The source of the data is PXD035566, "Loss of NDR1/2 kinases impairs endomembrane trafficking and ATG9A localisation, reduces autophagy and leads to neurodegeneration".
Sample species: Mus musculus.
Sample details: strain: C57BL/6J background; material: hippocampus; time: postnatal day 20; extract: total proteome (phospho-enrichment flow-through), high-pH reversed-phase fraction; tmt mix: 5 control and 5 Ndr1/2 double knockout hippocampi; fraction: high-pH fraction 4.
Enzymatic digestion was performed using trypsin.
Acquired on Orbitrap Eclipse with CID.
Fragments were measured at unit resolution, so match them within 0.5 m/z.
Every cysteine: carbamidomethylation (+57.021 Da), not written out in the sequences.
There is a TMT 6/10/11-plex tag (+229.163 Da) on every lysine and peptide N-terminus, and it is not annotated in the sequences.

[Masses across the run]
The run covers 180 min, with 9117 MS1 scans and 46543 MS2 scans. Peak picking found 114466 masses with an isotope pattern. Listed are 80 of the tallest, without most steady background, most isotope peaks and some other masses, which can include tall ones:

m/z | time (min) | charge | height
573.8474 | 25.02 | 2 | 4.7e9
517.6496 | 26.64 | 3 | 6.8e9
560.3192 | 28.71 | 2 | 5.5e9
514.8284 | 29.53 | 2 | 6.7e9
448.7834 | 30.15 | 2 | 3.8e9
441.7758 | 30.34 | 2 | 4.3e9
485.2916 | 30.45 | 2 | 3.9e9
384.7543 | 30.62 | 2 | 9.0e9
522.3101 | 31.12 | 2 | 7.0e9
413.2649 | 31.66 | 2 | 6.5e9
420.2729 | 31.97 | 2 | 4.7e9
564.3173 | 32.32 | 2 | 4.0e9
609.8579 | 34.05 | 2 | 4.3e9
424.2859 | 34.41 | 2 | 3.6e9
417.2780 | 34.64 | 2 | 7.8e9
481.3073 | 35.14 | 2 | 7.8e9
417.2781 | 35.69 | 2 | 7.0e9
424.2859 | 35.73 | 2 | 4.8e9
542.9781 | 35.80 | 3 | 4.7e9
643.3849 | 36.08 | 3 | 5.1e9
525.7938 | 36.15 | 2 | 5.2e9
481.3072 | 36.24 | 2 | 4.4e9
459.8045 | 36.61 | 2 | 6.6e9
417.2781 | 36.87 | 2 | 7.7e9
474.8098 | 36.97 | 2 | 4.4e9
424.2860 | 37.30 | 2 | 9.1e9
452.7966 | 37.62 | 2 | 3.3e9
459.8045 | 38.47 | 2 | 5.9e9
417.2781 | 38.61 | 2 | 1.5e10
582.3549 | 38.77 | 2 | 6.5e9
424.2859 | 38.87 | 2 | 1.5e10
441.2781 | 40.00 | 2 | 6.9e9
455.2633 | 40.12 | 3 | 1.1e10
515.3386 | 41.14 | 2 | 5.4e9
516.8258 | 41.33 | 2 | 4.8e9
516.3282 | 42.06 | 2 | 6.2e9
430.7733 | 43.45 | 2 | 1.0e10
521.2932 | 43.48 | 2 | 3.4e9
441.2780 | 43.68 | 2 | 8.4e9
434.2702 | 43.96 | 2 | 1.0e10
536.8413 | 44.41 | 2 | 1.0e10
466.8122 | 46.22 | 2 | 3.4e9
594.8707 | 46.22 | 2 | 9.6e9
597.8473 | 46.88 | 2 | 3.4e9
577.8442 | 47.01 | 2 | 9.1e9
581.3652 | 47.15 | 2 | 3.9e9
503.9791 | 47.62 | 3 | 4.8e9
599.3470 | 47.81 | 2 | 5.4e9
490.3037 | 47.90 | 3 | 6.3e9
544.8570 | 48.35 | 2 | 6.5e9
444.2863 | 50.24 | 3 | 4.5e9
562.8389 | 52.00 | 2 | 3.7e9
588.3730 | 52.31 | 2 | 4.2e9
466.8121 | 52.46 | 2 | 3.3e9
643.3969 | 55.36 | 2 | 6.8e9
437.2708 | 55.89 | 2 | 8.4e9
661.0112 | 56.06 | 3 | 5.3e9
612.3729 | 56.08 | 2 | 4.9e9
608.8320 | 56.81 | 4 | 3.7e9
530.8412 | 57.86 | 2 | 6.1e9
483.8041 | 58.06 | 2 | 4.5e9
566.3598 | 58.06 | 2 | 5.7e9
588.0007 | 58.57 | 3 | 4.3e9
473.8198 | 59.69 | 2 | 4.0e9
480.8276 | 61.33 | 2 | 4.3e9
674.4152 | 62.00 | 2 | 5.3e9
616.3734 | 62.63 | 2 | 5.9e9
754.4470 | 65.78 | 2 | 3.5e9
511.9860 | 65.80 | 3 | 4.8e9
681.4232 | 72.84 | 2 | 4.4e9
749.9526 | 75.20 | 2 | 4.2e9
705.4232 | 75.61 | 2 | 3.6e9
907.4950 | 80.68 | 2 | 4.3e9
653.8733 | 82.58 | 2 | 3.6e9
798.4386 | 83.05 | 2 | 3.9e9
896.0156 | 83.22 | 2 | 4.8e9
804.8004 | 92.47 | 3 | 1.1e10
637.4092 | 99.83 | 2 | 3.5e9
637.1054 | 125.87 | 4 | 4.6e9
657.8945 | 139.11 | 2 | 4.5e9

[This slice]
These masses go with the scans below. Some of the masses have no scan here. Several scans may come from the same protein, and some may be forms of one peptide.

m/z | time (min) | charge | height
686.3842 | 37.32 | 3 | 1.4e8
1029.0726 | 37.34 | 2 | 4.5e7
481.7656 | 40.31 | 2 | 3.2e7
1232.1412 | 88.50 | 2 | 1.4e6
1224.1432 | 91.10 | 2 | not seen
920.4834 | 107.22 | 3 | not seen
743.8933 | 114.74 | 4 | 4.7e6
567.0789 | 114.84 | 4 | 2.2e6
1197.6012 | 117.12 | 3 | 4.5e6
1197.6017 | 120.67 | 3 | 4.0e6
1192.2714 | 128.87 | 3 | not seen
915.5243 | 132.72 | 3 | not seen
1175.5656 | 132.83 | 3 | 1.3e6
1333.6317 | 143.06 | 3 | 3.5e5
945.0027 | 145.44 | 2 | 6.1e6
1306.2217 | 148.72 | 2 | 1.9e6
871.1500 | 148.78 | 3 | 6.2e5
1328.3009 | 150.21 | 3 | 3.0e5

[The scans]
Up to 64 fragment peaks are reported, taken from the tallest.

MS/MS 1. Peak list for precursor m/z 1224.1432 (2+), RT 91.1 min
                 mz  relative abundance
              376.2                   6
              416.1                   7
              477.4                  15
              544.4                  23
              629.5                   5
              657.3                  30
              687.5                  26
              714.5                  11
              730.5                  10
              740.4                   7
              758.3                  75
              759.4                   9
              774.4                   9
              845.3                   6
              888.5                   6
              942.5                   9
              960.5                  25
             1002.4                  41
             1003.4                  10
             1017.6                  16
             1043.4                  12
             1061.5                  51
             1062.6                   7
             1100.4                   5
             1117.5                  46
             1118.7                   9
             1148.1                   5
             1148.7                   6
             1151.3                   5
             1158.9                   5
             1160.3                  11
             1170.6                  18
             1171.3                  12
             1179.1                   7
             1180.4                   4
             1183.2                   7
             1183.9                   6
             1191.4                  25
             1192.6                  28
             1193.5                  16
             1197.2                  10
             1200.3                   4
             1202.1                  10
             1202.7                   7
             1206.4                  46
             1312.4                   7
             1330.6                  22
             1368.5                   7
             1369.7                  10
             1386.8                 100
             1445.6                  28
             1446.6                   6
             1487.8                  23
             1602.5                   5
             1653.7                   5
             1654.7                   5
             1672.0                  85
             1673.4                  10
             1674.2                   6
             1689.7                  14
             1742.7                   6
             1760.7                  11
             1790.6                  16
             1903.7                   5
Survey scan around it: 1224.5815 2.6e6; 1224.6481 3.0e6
Fragment annotation: 376.2 y1 +K, 477.4 y2 +T, 687.5 y4 +PI, 774.4 y5 +S, 888.5 y6 +N, 1002.4 y7 +N, 1117.5 y8 +D, 1386.8 y11 +PGD, 1487.8 y12 +T, 1689.7 y13 +W(+15.99), 845.3 y13++, 1790.6 y14 +T, 1903.7 y15 +L, 416.1 b2 +SV, 544.4 b3 +Q, 657.3 b4 +L, 758.3 b5 +T, 960.5 b6 +W(+15.99), 1061.5 b7 +T, 1330.6 b10 +PGD, 1445.6 b11 +D, 1760.7 b14 +NNS, 1100.4 y8-NH3, 1368.5 y11-H2O, 1369.7 y11-NH3, 740.4 b5-H2O, 942.5 b6-H2O, 1043.4 b7-H2O, 1742.7 b14-H2O, 629.5 a4, 730.5 a5, 759.4 b5 iso1, 1003.4 y7 iso1, 1062.6 b7 iso1, 1446.6 b11 iso1
Sequence: SVQLTW(+15.99)TPGDDNNSPITK, good
From: Neuronal cell adhesion molecule (Nrcam, Q810U4)

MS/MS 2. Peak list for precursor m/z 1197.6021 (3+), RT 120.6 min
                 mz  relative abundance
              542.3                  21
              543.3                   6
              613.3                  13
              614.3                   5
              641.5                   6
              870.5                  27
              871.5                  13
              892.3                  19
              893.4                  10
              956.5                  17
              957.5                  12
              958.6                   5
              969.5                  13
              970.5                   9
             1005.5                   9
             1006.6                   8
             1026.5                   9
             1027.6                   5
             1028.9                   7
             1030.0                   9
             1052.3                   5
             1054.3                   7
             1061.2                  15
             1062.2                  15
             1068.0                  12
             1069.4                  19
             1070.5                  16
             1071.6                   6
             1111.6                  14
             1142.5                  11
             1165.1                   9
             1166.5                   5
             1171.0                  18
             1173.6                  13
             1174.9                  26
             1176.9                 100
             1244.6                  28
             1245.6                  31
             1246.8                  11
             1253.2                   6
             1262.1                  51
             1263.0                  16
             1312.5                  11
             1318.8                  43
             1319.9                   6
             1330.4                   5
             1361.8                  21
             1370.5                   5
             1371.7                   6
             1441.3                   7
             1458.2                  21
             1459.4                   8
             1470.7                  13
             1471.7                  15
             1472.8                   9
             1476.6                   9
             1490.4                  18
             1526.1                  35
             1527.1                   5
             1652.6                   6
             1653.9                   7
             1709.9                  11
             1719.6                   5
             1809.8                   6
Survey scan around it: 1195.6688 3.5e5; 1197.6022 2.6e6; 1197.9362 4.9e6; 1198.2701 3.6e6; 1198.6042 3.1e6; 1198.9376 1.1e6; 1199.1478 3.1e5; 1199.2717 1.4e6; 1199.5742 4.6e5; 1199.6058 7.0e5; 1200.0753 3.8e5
Fragment annotation: 542.3 y5, 613.3 y6 +A, 956.5 y9 +PM(+15.99)V, 1069.4 y10 +L, 1370.5 y13 +GED, 892.3 y17++, 1061.2 y21++, 641.5 b4, 870.5 b6 +ND, 969.5 b7 +V, 1026.5 b8 +G, 1173.6 b9 +F, 1244.6 b10 +A, 1470.7 b12 +PE, 1709.9 b15 +PAA, 1068.0 b19++, 1111.6 b20++ +S, 1262.1 b23++ +GED, 1166.5 y11-H2O, 1165.1 y23-H2O++, 543.3 y5 iso1, 614.3 y6 iso1, 871.5 b6 iso1, 957.5 y9 iso1, 1027.6 b8 iso1, 1070.5 y10 iso1
Sequence: VQALNDVGFAPEPAAVMGHSGEDLPM(+15.99)VAPGNVR, good
From: Neuronal cell adhesion molecule (Nrcam, Q810U4)

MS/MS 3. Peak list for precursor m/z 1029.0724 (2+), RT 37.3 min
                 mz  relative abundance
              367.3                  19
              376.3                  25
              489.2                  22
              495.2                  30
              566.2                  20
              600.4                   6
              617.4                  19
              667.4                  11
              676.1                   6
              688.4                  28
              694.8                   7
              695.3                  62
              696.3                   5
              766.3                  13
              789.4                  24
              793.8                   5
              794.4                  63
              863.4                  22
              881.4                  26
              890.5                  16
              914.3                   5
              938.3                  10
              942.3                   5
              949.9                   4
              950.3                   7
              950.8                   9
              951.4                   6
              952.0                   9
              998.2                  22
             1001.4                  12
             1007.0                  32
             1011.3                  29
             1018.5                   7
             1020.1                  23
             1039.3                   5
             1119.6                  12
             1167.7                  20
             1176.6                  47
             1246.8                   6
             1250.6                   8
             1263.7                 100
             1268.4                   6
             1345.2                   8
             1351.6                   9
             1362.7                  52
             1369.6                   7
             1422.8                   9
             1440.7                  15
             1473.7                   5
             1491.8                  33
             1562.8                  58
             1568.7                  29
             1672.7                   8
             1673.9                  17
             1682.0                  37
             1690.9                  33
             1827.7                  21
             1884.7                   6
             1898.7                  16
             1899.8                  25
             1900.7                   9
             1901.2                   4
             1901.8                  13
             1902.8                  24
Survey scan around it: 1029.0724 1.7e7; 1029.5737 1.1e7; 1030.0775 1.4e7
Fragment annotation: 376.3 y1 +K, 489.2 y2 +L, 617.4 y3 +Q, 688.4 y4 +A, 789.4 y5 +T, 890.5 y6 +T, 1018.5 y7 +Q, 1119.6 y8 +T, 1176.6 y9 +G, 1263.7 y10 +S, 1362.7 y11 +V, 1491.8 y12 +E, 1562.8 y13 +A, 1690.9 y14 +Q, 367.3 b1 +H, 495.2 b2 +Q, 566.2 b3 +A, 695.3 b4 +E, 794.4 b5 +V, 881.4 b6 +S, 938.3 b7 +G, 1167.7 b9 +TQ, 1369.6 b11 +TT, 1440.7 b12 +A, 1568.7 b13 +Q, 1682.0 b14 +L, 600.4 y3-NH3, 1473.7 y12-H2O, 1672.7 y14-H2O, 1673.9 y14-NH3, 863.4 b6-H2O, 1250.6 b10-H2O, 1351.6 b11-H2O, 1422.8 b12-H2O, 667.4 a4, 766.3 a5, 1020.1 prec-H2O++, 696.3 b4 iso1
Sequence: HQAEVSGTQTTAQLK, firm
From: Neuronal cell adhesion molecule (Nrcam, Q810U4)

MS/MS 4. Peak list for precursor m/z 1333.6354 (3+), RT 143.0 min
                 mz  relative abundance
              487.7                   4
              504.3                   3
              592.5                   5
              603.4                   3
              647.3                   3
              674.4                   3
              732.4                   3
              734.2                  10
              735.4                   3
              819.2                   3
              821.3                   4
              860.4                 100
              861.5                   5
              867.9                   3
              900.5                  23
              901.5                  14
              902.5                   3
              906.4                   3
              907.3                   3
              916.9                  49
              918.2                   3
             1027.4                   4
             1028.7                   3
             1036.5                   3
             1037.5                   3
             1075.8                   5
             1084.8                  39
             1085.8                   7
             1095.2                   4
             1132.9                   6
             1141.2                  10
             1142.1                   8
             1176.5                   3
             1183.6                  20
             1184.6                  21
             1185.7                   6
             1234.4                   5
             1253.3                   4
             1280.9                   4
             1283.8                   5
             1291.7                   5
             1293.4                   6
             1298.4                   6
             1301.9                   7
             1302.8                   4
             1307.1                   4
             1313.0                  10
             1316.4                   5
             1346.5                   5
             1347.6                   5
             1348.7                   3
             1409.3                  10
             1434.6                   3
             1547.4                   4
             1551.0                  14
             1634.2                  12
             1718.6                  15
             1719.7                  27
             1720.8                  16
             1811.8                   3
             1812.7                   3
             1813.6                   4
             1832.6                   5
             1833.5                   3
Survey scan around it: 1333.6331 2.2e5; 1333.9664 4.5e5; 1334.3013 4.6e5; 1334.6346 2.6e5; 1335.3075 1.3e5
Fragment annotation: 504.3 y2 +QK, 603.4 y3 +V, 732.4 y4 +E, 900.5 y6 +PA, 1718.6 y12, 860.4 y12++, 916.9 y13++ +L, 1283.8 y19++, 734.2 b4, 821.3 b5 +S, 1036.5 b7 +SQ, 1084.8 b16++, 1141.2 b17++ +L, 1634.2 b25++, 1183.6 y8 or b8, 901.5 y6 iso1
Sequence: EEFVSSQM(+15.99)YSTNYDQILPDCYPWPAEVQK, firm
From: NADP-dependent malic enzyme (Me1, P06801)

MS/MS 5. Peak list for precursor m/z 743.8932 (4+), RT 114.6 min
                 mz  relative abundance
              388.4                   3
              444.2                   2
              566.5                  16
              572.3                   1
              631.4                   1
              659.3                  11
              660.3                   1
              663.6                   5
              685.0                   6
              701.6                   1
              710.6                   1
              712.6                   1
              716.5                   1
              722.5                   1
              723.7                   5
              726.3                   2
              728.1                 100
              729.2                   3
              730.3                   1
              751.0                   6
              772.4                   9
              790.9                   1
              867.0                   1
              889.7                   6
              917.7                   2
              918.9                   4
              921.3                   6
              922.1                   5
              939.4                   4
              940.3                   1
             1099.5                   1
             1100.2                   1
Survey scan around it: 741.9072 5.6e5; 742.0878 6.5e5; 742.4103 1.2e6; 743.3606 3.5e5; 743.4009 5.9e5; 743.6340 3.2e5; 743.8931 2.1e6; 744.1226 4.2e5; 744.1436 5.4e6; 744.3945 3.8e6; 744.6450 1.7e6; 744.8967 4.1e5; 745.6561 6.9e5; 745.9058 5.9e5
Fragment annotation: 388.4 y4++, 566.5 y7++ +LQD, 685.0 y14+++, 772.4 y16+++ +FD, 659.3 b4, 660.3 b4 iso1
Sequence: LNSDFDRYLLLM(+15.99)DLQDRNEK, good
From: NADP-dependent malic enzyme (Me1, P06801)

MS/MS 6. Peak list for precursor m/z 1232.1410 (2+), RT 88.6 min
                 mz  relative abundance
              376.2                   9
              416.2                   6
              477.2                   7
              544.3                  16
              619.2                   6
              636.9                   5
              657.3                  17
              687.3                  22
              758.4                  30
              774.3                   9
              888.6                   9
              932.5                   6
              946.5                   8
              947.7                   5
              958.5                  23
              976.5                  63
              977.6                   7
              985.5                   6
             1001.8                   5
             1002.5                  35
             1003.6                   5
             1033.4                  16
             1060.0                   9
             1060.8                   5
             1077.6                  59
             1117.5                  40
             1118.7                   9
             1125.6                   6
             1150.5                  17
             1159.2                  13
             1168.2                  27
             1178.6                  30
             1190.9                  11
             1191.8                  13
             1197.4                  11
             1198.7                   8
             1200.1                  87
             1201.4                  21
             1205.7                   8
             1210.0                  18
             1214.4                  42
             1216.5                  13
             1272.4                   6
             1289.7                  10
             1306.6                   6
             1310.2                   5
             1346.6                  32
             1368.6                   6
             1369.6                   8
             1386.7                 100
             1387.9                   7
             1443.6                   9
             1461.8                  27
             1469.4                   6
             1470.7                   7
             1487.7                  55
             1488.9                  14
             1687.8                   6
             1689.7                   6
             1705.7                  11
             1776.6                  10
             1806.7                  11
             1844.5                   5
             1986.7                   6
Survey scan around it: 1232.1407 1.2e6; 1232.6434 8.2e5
Compared with scan 1, this peptide measures about 16.00 Da heavier. The peaks in common include that scan's y2, y4, y5, y6, y7, y8, y11 and y12. Shifted by that mass: that scan's b6 to 976.5, b7 to 1077.6, b10 to 1346.6, b11 to 1461.8, y13 to 1705.7.
Fragment annotation: 376.2 y1 +K, 477.2 y2 +T, 687.3 y4 +PI, 774.3 y5 +S, 888.6 y6 +N, 1002.5 y7 +N, 1117.5 y8 +D, 1289.7 y10 +GD, 1386.7 y11 +P, 1487.7 y12 +T, 1705.7 y13 +W(+31.99), 1806.7 y14 +T, 416.2 b2 +SV, 544.3 b3 +Q, 657.3 b4 +L, 758.4 b5 +T, 976.5 b6 +W(+31.99), 1077.6 b7 +T, 1346.6 b10 +PGD, 1461.8 b11 +D, 1689.7 b13 +NN, 985.5 y7-NH3, 1368.6 y11-H2O, 1369.6 y11-NH3, 1470.7 y12-NH3, 1687.8 y13-H2O, 958.5 b6-H2O, 1443.6 b11-H2O, 977.6 b6 iso1, 1003.6 y7 iso1, 1387.9 y11 iso1
Sequence: SVQLTW(+31.99)TPGDDNNSPITK, good
From: Neuronal cell adhesion molecule (Nrcam, Q810U4)

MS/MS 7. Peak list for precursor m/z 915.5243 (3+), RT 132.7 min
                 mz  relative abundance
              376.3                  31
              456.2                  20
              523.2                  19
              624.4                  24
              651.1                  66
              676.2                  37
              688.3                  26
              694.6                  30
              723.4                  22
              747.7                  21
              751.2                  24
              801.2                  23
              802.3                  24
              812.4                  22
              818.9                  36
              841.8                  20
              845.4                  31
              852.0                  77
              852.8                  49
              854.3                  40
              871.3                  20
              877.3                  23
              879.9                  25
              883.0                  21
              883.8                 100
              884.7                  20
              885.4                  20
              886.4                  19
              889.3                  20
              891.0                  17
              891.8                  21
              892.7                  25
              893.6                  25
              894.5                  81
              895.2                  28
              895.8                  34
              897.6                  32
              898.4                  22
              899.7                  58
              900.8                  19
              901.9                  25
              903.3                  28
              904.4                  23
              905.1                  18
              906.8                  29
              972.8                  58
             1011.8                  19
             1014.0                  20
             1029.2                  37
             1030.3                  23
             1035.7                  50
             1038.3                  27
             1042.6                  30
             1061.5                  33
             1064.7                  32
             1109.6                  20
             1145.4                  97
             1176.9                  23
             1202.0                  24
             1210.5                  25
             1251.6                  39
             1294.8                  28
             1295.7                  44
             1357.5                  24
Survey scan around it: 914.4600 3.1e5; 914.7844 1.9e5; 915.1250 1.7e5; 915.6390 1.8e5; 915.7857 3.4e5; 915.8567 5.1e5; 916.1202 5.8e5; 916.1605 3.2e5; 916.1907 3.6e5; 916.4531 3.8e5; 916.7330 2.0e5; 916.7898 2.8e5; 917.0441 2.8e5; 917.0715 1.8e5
Fragment annotation: 376.3 y1 +K, 688.3 y4 +AQI, 1042.6 y7 +LQL, 1145.4 y18++, 1202.0 y19++ +L, 456.2 b2 +LL, 651.1 b9++, 751.2 b11++ +AE, 852.0 b13++ +SD, 972.8 b15++ +LQ, 1029.2 b16++ +L, 1064.7 b17++ +A, 899.7 b14-H2O++
Sequence: LLPYAERLDAESDLQLAQIK, good
From: Proteasome activator complex subunit 4 (Psme4, Q5SSW2)

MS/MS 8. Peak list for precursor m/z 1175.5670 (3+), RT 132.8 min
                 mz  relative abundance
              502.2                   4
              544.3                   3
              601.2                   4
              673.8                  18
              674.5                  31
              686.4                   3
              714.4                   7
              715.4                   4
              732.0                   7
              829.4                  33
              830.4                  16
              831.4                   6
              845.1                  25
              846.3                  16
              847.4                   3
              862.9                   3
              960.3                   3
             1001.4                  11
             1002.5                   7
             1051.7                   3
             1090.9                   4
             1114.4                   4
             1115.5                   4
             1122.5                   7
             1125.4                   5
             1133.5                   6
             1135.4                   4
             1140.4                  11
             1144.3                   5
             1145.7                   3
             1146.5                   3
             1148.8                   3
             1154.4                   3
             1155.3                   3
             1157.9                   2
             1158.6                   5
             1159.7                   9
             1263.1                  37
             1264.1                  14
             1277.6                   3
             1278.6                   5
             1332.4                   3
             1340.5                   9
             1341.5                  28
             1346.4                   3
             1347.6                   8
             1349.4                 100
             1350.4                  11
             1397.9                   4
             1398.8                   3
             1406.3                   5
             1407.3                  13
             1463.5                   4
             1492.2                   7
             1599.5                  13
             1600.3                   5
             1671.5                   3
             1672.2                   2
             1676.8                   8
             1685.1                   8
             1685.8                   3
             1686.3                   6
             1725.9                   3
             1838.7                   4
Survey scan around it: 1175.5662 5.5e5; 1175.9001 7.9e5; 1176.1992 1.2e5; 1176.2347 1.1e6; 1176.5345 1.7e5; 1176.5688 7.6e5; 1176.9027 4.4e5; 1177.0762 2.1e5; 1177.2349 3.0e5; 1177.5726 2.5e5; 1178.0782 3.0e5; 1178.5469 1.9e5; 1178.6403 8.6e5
Fragment annotation: 845.1 y6, 960.3 y7 +D, 1346.4 y10 +TRE, 673.8 y10++, 1406.3 y23++, 544.3 b3 +VSQ, 601.2 b4 +G, 714.4 b5 +L, 829.4 b6 +N(+0.98), 1001.4 b8 +GD, 1114.4 b9 +L, 1277.6 b10 +Y, 862.9 b14++, 1140.4 b19++, 1340.5 b22++ +RED, 686.4 a5, 715.4 b5 iso1, 830.4 b6 iso1, 846.3 y6 iso1, 1002.5 b8 iso1
Sequence: VSQGLN(+0.98)GDLYFSNVLPEDTREDYICYAR, fair
From: Neuronal cell adhesion molecule (Nrcam, Q810U4), if the peptide is right

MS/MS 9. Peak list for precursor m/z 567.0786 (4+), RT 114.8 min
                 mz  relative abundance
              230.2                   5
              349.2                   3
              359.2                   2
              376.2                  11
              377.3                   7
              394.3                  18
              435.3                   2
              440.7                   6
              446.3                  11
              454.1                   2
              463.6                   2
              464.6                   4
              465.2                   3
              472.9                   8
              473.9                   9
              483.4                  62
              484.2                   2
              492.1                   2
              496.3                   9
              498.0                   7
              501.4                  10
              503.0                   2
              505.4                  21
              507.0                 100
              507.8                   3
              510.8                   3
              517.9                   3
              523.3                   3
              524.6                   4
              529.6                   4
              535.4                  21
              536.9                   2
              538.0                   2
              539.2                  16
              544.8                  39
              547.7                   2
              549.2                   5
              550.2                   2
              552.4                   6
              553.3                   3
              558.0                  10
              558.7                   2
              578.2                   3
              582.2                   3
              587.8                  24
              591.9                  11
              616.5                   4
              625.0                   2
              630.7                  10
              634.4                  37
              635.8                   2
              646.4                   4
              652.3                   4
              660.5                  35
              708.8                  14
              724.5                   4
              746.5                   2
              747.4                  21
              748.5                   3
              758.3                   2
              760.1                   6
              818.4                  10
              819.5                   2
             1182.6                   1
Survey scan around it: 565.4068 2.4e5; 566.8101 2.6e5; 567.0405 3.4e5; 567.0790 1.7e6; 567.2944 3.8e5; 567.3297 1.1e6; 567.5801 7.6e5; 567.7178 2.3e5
Fragment annotation: 376.2 y1 +K, 505.4 y2 +E, 634.4 y3 +E, 747.4 y4 +I, 818.4 y5 +A, 473.9 y6++ +Q, 535.4 b7++, 1182.6 b8 +L, 591.9 b8++, 660.5 b9++ +H, 724.5 b10++ +Q, 483.4 b10+++, 760.1 b11++ +A, 507.0 b11+++, 544.8 b12+++ +I, 587.8 b13+++ +E, 646.4 y9-H2O++, 748.5 y4 iso1, 819.5 y5 iso1
Sequence: ERELQALLHQAIEEK, firm
From: Mitogen-activated protein kinase kinase kinase 5 (Map3k5, O35099)

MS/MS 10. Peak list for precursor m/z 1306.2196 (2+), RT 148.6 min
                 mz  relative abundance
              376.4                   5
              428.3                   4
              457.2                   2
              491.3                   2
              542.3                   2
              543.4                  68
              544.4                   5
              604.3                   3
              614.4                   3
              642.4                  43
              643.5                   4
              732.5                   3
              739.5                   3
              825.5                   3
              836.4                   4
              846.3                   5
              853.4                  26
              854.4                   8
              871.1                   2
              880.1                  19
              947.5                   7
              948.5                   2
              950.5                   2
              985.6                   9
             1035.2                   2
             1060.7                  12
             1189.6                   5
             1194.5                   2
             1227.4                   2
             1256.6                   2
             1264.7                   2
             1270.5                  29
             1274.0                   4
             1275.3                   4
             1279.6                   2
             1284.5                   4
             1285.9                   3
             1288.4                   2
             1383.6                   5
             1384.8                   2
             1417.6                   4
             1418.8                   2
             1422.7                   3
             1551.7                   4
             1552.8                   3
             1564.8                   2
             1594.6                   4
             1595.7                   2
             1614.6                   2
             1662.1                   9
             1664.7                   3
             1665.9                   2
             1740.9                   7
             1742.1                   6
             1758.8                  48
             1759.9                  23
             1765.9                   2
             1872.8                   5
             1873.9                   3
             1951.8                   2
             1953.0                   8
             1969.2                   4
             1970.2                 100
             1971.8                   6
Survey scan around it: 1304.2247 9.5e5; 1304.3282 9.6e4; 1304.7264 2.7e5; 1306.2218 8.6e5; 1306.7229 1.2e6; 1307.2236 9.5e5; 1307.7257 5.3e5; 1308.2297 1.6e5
Fragment annotation: 376.4 y1 +K, 491.3 y2 +D, 604.3 y3 +L, 732.5 y4 +Q, 846.3 y5 +N, 947.5 y6 +T, 1060.7 y7 +L, 1189.6 y8 +E, 1417.6 y10 +DL, 1564.8 y11 +F, 1662.1 y12 +P, 1758.8 y13 +P, 880.1 y13++, 1872.8 y14 +N, 1970.2 y15 +P, 985.6 y15++, 1035.2 y16++ +V, 428.3 b2 +VV, 543.4 b3 +D, 642.4 b4 +V, 739.5 b5 +P, 853.4 b6 +N, 950.5 b7 +P, 1194.5 b9 +PF, 1422.7 b11 +DL, 1551.7 b12 +E, 1664.7 b13 +L, 1765.9 b14 +T, 1740.9 y13-H2O, 1953.0 y15-NH3, 836.4 b6-NH3, 614.4 a4, 825.5 a6, 544.4 b3 iso1, 643.5 b4 iso1, 854.4 b6 iso1, 948.5 y6 iso1, 1418.8 y10 iso1, 1552.8 b12 iso1, 1665.9 b13 iso1, 1759.9 y13 iso1, 1873.9 y14 iso1
Sequence: VVDVPNPPFDLELTNQLDK, firm
From: a variant or close relative of Neuronal cell adhesion molecule (Nrcam, Q810U4)

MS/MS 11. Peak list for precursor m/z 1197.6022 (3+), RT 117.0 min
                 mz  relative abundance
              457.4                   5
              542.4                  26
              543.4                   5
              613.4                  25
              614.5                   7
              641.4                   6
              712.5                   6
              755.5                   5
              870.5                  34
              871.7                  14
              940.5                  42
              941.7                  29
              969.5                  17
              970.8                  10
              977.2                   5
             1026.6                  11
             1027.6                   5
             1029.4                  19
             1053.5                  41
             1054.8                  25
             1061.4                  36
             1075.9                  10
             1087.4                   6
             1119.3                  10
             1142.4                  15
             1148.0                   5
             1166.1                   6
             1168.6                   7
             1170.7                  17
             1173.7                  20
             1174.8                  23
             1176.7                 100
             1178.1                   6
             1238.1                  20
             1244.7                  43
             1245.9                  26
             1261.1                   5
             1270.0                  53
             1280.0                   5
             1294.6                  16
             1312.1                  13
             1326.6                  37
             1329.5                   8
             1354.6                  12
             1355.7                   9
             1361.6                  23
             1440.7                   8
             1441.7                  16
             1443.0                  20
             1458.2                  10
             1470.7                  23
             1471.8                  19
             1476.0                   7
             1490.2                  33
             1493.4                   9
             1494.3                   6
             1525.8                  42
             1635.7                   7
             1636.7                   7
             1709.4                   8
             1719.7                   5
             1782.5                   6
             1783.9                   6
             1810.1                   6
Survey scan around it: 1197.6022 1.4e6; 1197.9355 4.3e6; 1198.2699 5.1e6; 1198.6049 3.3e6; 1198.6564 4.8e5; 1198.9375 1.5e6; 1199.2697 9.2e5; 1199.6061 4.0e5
Same precursor as scan 2, but 4 min earlier. A modification may sit on another residue here, which would move the fragments between the two sites. Recurring here: scan 2's b7, b8, b9, b10, b12, y5, y6 and y21++.
Fragment annotation: 542.4 y5, 613.4 y6 +A, 712.5 y7 +V, 940.5 y9 +PM, 1053.5 y10 +L, 1168.6 y11 +D, 1354.6 y13 +GE, 1441.7 y14 +S, 1635.7 y16 +GH, 977.2 y19++ +AVM(+15.99), 1061.4 y21++ +PA, 1312.1 y26++, 1361.6 y27++ +V, 1476.0 y29++ +ND, 457.4 b2 +VQ, 641.4 b4 +AL, 755.5 b5 +N, 870.5 b6 +D, 969.5 b7 +V, 1026.6 b8 +G, 1173.7 b9 +F, 1244.7 b10 +A, 1470.7 b12 +PE, 1075.9 b19++, 1119.3 b20++ +S, 1148.0 b21++ +G, 1270.0 b23++ +ED, 1326.6 b24++ +L, 1440.7 b26++ +PM, 1490.2 b27++ +V, 543.4 y5 iso1, 614.5 y6 iso1, 871.7 b6 iso1, 1027.6 b8 iso1, 1355.7 y13 iso1, 1471.8 b12 iso1, 1636.7 y16 iso1
Sequence: VQALNDVGFAPEPAAVM(+15.99)GHSGEDLPMVAPGNVR, firm
From: Neuronal cell adhesion molecule (Nrcam, Q810U4)

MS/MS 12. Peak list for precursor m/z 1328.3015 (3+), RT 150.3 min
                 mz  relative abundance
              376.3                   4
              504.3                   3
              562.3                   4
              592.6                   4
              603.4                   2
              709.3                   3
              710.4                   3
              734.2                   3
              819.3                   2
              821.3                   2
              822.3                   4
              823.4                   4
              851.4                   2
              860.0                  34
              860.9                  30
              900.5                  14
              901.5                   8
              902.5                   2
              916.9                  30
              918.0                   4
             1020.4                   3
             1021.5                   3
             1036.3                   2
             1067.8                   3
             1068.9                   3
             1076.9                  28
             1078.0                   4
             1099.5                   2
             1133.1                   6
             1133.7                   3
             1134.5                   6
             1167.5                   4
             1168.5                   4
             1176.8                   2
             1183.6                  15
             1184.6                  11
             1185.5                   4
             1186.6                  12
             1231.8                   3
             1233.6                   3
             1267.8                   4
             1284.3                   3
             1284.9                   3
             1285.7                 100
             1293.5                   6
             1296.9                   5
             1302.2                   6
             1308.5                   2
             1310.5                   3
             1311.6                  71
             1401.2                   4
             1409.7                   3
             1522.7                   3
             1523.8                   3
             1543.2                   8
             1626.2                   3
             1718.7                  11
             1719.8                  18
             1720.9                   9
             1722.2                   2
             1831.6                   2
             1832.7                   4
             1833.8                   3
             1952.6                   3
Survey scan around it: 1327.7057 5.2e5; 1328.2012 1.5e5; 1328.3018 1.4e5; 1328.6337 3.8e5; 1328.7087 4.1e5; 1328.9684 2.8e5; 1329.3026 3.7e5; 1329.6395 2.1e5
Compared with scan 4, this peptide measures about 16.00 Da lighter. Shared peaks include scan 4's b4, b5, y2, y3, y6, y12, y12++ and y13++. Shifted by that mass, divided by the ion's charge: that scan's b16++ to 1076.9, b17++ to 1133.1, b25++ to 1626.2.
Fragment annotation: 376.3 y1 +K, 504.3 y2 +Q, 603.4 y3 +V, 900.5 y6 +PAE, 1183.6 y8 +PW, 1718.7 y12, 860.0 y12++, 916.9 y13++ +L, 1233.6 y18++, 734.2 b4, 821.3 b5 +S, 1167.5 b8 +SQM, 1076.9 b16++, 1133.1 b17++ +L, 1626.2 b25++, 901.5 y6 iso1, 1168.5 b8 iso1, 1184.6 y8 iso1
Sequence: EEFVSSQMYSTNYDQILPDCYPWPAEVQK, good
From: NADP-dependent malic enzyme (Me1, P06801)

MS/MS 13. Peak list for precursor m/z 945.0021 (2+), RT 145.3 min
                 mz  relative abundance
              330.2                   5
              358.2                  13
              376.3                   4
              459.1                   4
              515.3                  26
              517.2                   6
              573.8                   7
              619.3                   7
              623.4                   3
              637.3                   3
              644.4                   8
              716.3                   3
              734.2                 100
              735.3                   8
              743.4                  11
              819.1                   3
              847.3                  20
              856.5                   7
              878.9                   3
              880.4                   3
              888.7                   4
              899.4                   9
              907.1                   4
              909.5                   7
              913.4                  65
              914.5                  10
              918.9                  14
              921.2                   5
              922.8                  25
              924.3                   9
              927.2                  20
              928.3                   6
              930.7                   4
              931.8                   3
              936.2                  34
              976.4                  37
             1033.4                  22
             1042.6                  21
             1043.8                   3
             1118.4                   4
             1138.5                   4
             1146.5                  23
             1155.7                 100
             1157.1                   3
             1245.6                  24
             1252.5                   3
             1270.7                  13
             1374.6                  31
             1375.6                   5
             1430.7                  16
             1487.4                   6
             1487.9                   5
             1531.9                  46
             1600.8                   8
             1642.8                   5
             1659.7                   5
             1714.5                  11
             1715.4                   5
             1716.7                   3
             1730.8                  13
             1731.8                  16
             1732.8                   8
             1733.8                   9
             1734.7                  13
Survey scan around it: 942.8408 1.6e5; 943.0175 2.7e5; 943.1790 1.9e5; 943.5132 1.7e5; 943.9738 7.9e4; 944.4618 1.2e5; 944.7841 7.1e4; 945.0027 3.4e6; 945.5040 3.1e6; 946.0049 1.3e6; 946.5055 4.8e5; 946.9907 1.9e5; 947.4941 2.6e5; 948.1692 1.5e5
Fragment annotation: 515.3 y4, 644.4 y5 +E, 743.4 y6 +V, 856.5 y7 +L, 913.4 y8 +G, 1042.6 y9 +E, 1155.7 y10 +I, 1270.7 y11 +D, 1430.7 y12 +C, 1531.9 y13 +T, 358.2 b1 +Q, 459.1 b2 +T, 619.3 b3 +C, 734.2 b4 +D, 847.3 b5 +I, 976.4 b6 +E, 1033.4 b7 +G, 1146.5 b8 +L, 1245.6 b9 +V, 1374.6 b10 +E, 1600.8 b12 +LL, 716.3 b4-H2O, 330.2 a1, 936.2 prec-H2O++, 735.3 b4 iso1, 914.5 y8 iso1, 1043.8 y9 iso1, 1375.6 b10 iso1
Sequence: QTCDIEGLVELLNR, firm
From: Regulator of G-protein signaling 14 (Rgs14, P97492)

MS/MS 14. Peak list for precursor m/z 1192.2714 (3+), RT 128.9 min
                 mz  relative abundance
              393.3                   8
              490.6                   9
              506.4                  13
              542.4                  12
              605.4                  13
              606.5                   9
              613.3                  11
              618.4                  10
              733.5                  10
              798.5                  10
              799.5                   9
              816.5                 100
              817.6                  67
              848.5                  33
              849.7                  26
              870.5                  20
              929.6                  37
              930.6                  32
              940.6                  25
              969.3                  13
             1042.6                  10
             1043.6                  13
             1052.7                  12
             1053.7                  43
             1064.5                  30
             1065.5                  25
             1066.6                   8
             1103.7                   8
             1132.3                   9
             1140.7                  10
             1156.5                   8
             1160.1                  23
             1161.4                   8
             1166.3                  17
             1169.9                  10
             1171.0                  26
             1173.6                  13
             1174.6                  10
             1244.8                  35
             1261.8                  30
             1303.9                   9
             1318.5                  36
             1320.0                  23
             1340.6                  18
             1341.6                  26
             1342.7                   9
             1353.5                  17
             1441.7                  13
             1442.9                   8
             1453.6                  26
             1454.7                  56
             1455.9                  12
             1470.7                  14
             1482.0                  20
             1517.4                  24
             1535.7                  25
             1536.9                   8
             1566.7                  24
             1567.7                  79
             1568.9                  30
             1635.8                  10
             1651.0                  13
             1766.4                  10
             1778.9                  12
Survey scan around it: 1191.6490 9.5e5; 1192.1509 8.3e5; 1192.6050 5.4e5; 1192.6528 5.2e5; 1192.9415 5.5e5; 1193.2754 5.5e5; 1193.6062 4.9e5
Against scan 2, the neutral mass is about 15.99 Da lighter. The peaks in common include scan 2's b6, b9, b10, b12, b23++, y5 and y6. Moved by the same mass: scan 2's y9 to 940.6, y10 to 1053.7.
Fragment annotation: 542.4 y5, 613.3 y6 +A, 940.6 y9 +PMV, 1053.7 y10 +L, 1441.7 y14, 1635.8 y16 +GH, 969.3 y19++ +AVM, 1166.3 y23++, 1303.9 y26++ +GFA, 1353.5 y27++ +V, 870.5 b6, 1173.6 b9 +VGF, 1244.8 b10 +A, 1341.6 b11 +P, 1470.7 b12 +E, 1567.7 b13 +P, 1261.8 b23++, 1318.5 b24++ +L, 1482.0 b27++ +PMV, 1517.4 b28++ +A, 1156.5 b9-NH3, 1174.6 b9 iso1, 1342.7 b11 iso1, 1568.9 b13 iso1
Sequence: VQALNDVGFAPEPAAVMGHSGEDLPMVAPGNVR, good
From: Neuronal cell adhesion molecule (Nrcam, Q810U4)

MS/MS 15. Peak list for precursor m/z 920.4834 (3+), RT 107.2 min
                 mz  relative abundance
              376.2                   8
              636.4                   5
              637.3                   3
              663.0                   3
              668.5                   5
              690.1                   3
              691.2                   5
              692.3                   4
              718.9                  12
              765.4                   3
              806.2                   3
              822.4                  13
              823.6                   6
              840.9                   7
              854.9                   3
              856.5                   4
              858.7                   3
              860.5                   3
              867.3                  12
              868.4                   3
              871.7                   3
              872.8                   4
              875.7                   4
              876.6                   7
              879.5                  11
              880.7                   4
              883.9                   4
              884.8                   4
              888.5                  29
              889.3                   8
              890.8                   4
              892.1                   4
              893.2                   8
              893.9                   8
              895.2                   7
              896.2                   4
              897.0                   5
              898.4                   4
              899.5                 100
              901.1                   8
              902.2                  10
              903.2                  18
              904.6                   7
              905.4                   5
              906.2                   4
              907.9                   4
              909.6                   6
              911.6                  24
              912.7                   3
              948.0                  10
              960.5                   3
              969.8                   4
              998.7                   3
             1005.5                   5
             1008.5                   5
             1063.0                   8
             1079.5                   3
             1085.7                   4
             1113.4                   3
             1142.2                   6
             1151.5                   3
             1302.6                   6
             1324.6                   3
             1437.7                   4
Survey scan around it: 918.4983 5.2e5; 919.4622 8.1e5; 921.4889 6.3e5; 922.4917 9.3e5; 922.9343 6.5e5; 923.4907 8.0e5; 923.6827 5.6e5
Fragment annotation: 376.2 y1 +K, 636.4 y3 +FL, 765.4 y4 +E, 822.4 y5 +G, 1008.5 y7 +SV, 1079.5 y8 +A, 718.9 b10++, 840.9 b12++ +PM(+15.99), 867.3 b13-H2O++, 823.6 y5 iso1
Sequence: TREFLNESETPM(+15.99)ASVGEFLK, good
From: Peroxisomal N(1)-acetyl-spermine/spermidine oxidase (Paox, Q8C0L6)

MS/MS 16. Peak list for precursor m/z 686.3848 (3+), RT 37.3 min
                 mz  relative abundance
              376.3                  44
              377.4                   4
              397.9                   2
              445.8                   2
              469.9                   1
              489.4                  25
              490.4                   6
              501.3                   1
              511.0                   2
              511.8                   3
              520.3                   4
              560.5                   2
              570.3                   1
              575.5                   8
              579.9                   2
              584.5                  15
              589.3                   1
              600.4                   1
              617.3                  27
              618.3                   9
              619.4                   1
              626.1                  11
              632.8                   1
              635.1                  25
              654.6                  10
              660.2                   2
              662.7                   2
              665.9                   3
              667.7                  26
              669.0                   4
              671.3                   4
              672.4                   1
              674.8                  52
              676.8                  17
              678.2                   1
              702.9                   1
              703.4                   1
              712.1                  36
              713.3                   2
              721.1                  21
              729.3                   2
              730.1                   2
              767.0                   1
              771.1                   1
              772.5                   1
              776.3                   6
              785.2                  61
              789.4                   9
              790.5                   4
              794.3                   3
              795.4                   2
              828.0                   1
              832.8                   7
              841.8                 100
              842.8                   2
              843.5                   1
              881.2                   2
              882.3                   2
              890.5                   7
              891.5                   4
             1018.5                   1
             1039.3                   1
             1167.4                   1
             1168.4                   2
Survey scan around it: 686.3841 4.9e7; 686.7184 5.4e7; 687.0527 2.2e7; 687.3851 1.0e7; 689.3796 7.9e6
The same neutral mass as scan 3, at another charge and at about the same time. The peaks in common include scan 3's b5, y1, y2, y3, y5 and y6.
Fragment annotation: 376.3 y1 +K, 489.4 y2 +L, 617.3 y3 +Q, 789.4 y5 +TA, 890.5 y6 +T, 445.8 y6++, 794.3 b5, 397.9 b5++, 520.3 b8++ +SGT, 584.5 b9++ +Q, 635.1 b10++ +T, 721.1 b12++ +TA, 785.2 b13++ +Q, 841.8 b14++ +L, 671.3 y4-NH3, 579.9 y9-H2O++, 575.5 b9-H2O++, 712.1 b12-H2O++, 626.1 b10-H2O++ or b10-NH3++, 676.8 b11-NH3++ or b11-H2O++, 377.4 y1 iso1, 490.4 y2 iso1, 618.3 y3 iso1, 672.4 y4-NH3 iso1, 790.5 y5 iso1, 795.4 b5 iso1, 891.5 y6 iso1
Sequence: HQAEVSGTQTTAQLK, firm
From: Neuronal cell adhesion molecule (Nrcam, Q810U4)

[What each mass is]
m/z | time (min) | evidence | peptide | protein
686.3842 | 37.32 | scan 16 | HQAEVSGTQTTAQLK | Nrcam
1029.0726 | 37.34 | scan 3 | HQAEVSGTQTTAQLK | Nrcam
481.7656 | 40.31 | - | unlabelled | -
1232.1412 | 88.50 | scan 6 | SVQLTW(+31.99)TPGDDNNSPITK | Nrcam
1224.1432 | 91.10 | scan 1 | SVQLTW(+15.99)TPGDDNNSPITK | Nrcam
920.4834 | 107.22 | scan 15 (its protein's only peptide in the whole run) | TREFLNESETPM(+15.99)ASVGEFLK | Paox (rests on one peptide)
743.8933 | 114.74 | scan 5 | LNSDFDRYLLLM(+15.99)DLQDRNEK | Me1
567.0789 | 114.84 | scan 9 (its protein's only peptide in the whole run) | ERELQALLHQAIEEK | Map3k5 (rests on one peptide)
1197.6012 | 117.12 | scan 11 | VQALNDVGFAPEPAAVM(+15.99)GHSGEDLPMVAPGNVR | Nrcam
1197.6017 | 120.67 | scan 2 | VQALNDVGFAPEPAAVMGHSGEDLPM(+15.99)VAPGNVR | Nrcam
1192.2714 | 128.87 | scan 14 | VQALNDVGFAPEPAAVMGHSGEDLPMVAPGNVR | Nrcam
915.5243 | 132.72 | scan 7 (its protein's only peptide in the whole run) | LLPYAERLDAESDLQLAQIK | Psme4 (rests on one peptide)
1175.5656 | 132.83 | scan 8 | VSQGLN(+0.98)GDLYFSNVLPEDTREDYICYAR (uncertain) | Nrcam, if the peptide is right
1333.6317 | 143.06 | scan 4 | EEFVSSQM(+15.99)YSTNYDQILPDCYPWPAEVQK | Me1
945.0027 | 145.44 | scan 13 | QTCDIEGLVELLNR | Rgs14
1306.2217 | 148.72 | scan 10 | VVDVPNPPFDLELTNQLDK | a variant or close relative of Nrcam
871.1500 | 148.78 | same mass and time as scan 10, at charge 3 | VVDVPNPPFDLELTNQLDK | a variant or close relative of Nrcam
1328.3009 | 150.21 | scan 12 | EEFVSSQMYSTNYDQILPDCYPWPAEVQK | Me1

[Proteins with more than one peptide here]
- Scans 1, 2, 3, 6, 10, 11, 14 and 16: 4 peptides of Neuronal cell adhesion molecule (Nrcam, Q810U4) or of its close relatives. Scan 8 may belong here too.
- Scans 4, 5 and 12: 2 peptides of NADP-dependent malic enzyme (Me1, P06801). These scans cover residues 65-84 and 537-565 of its 572 residues.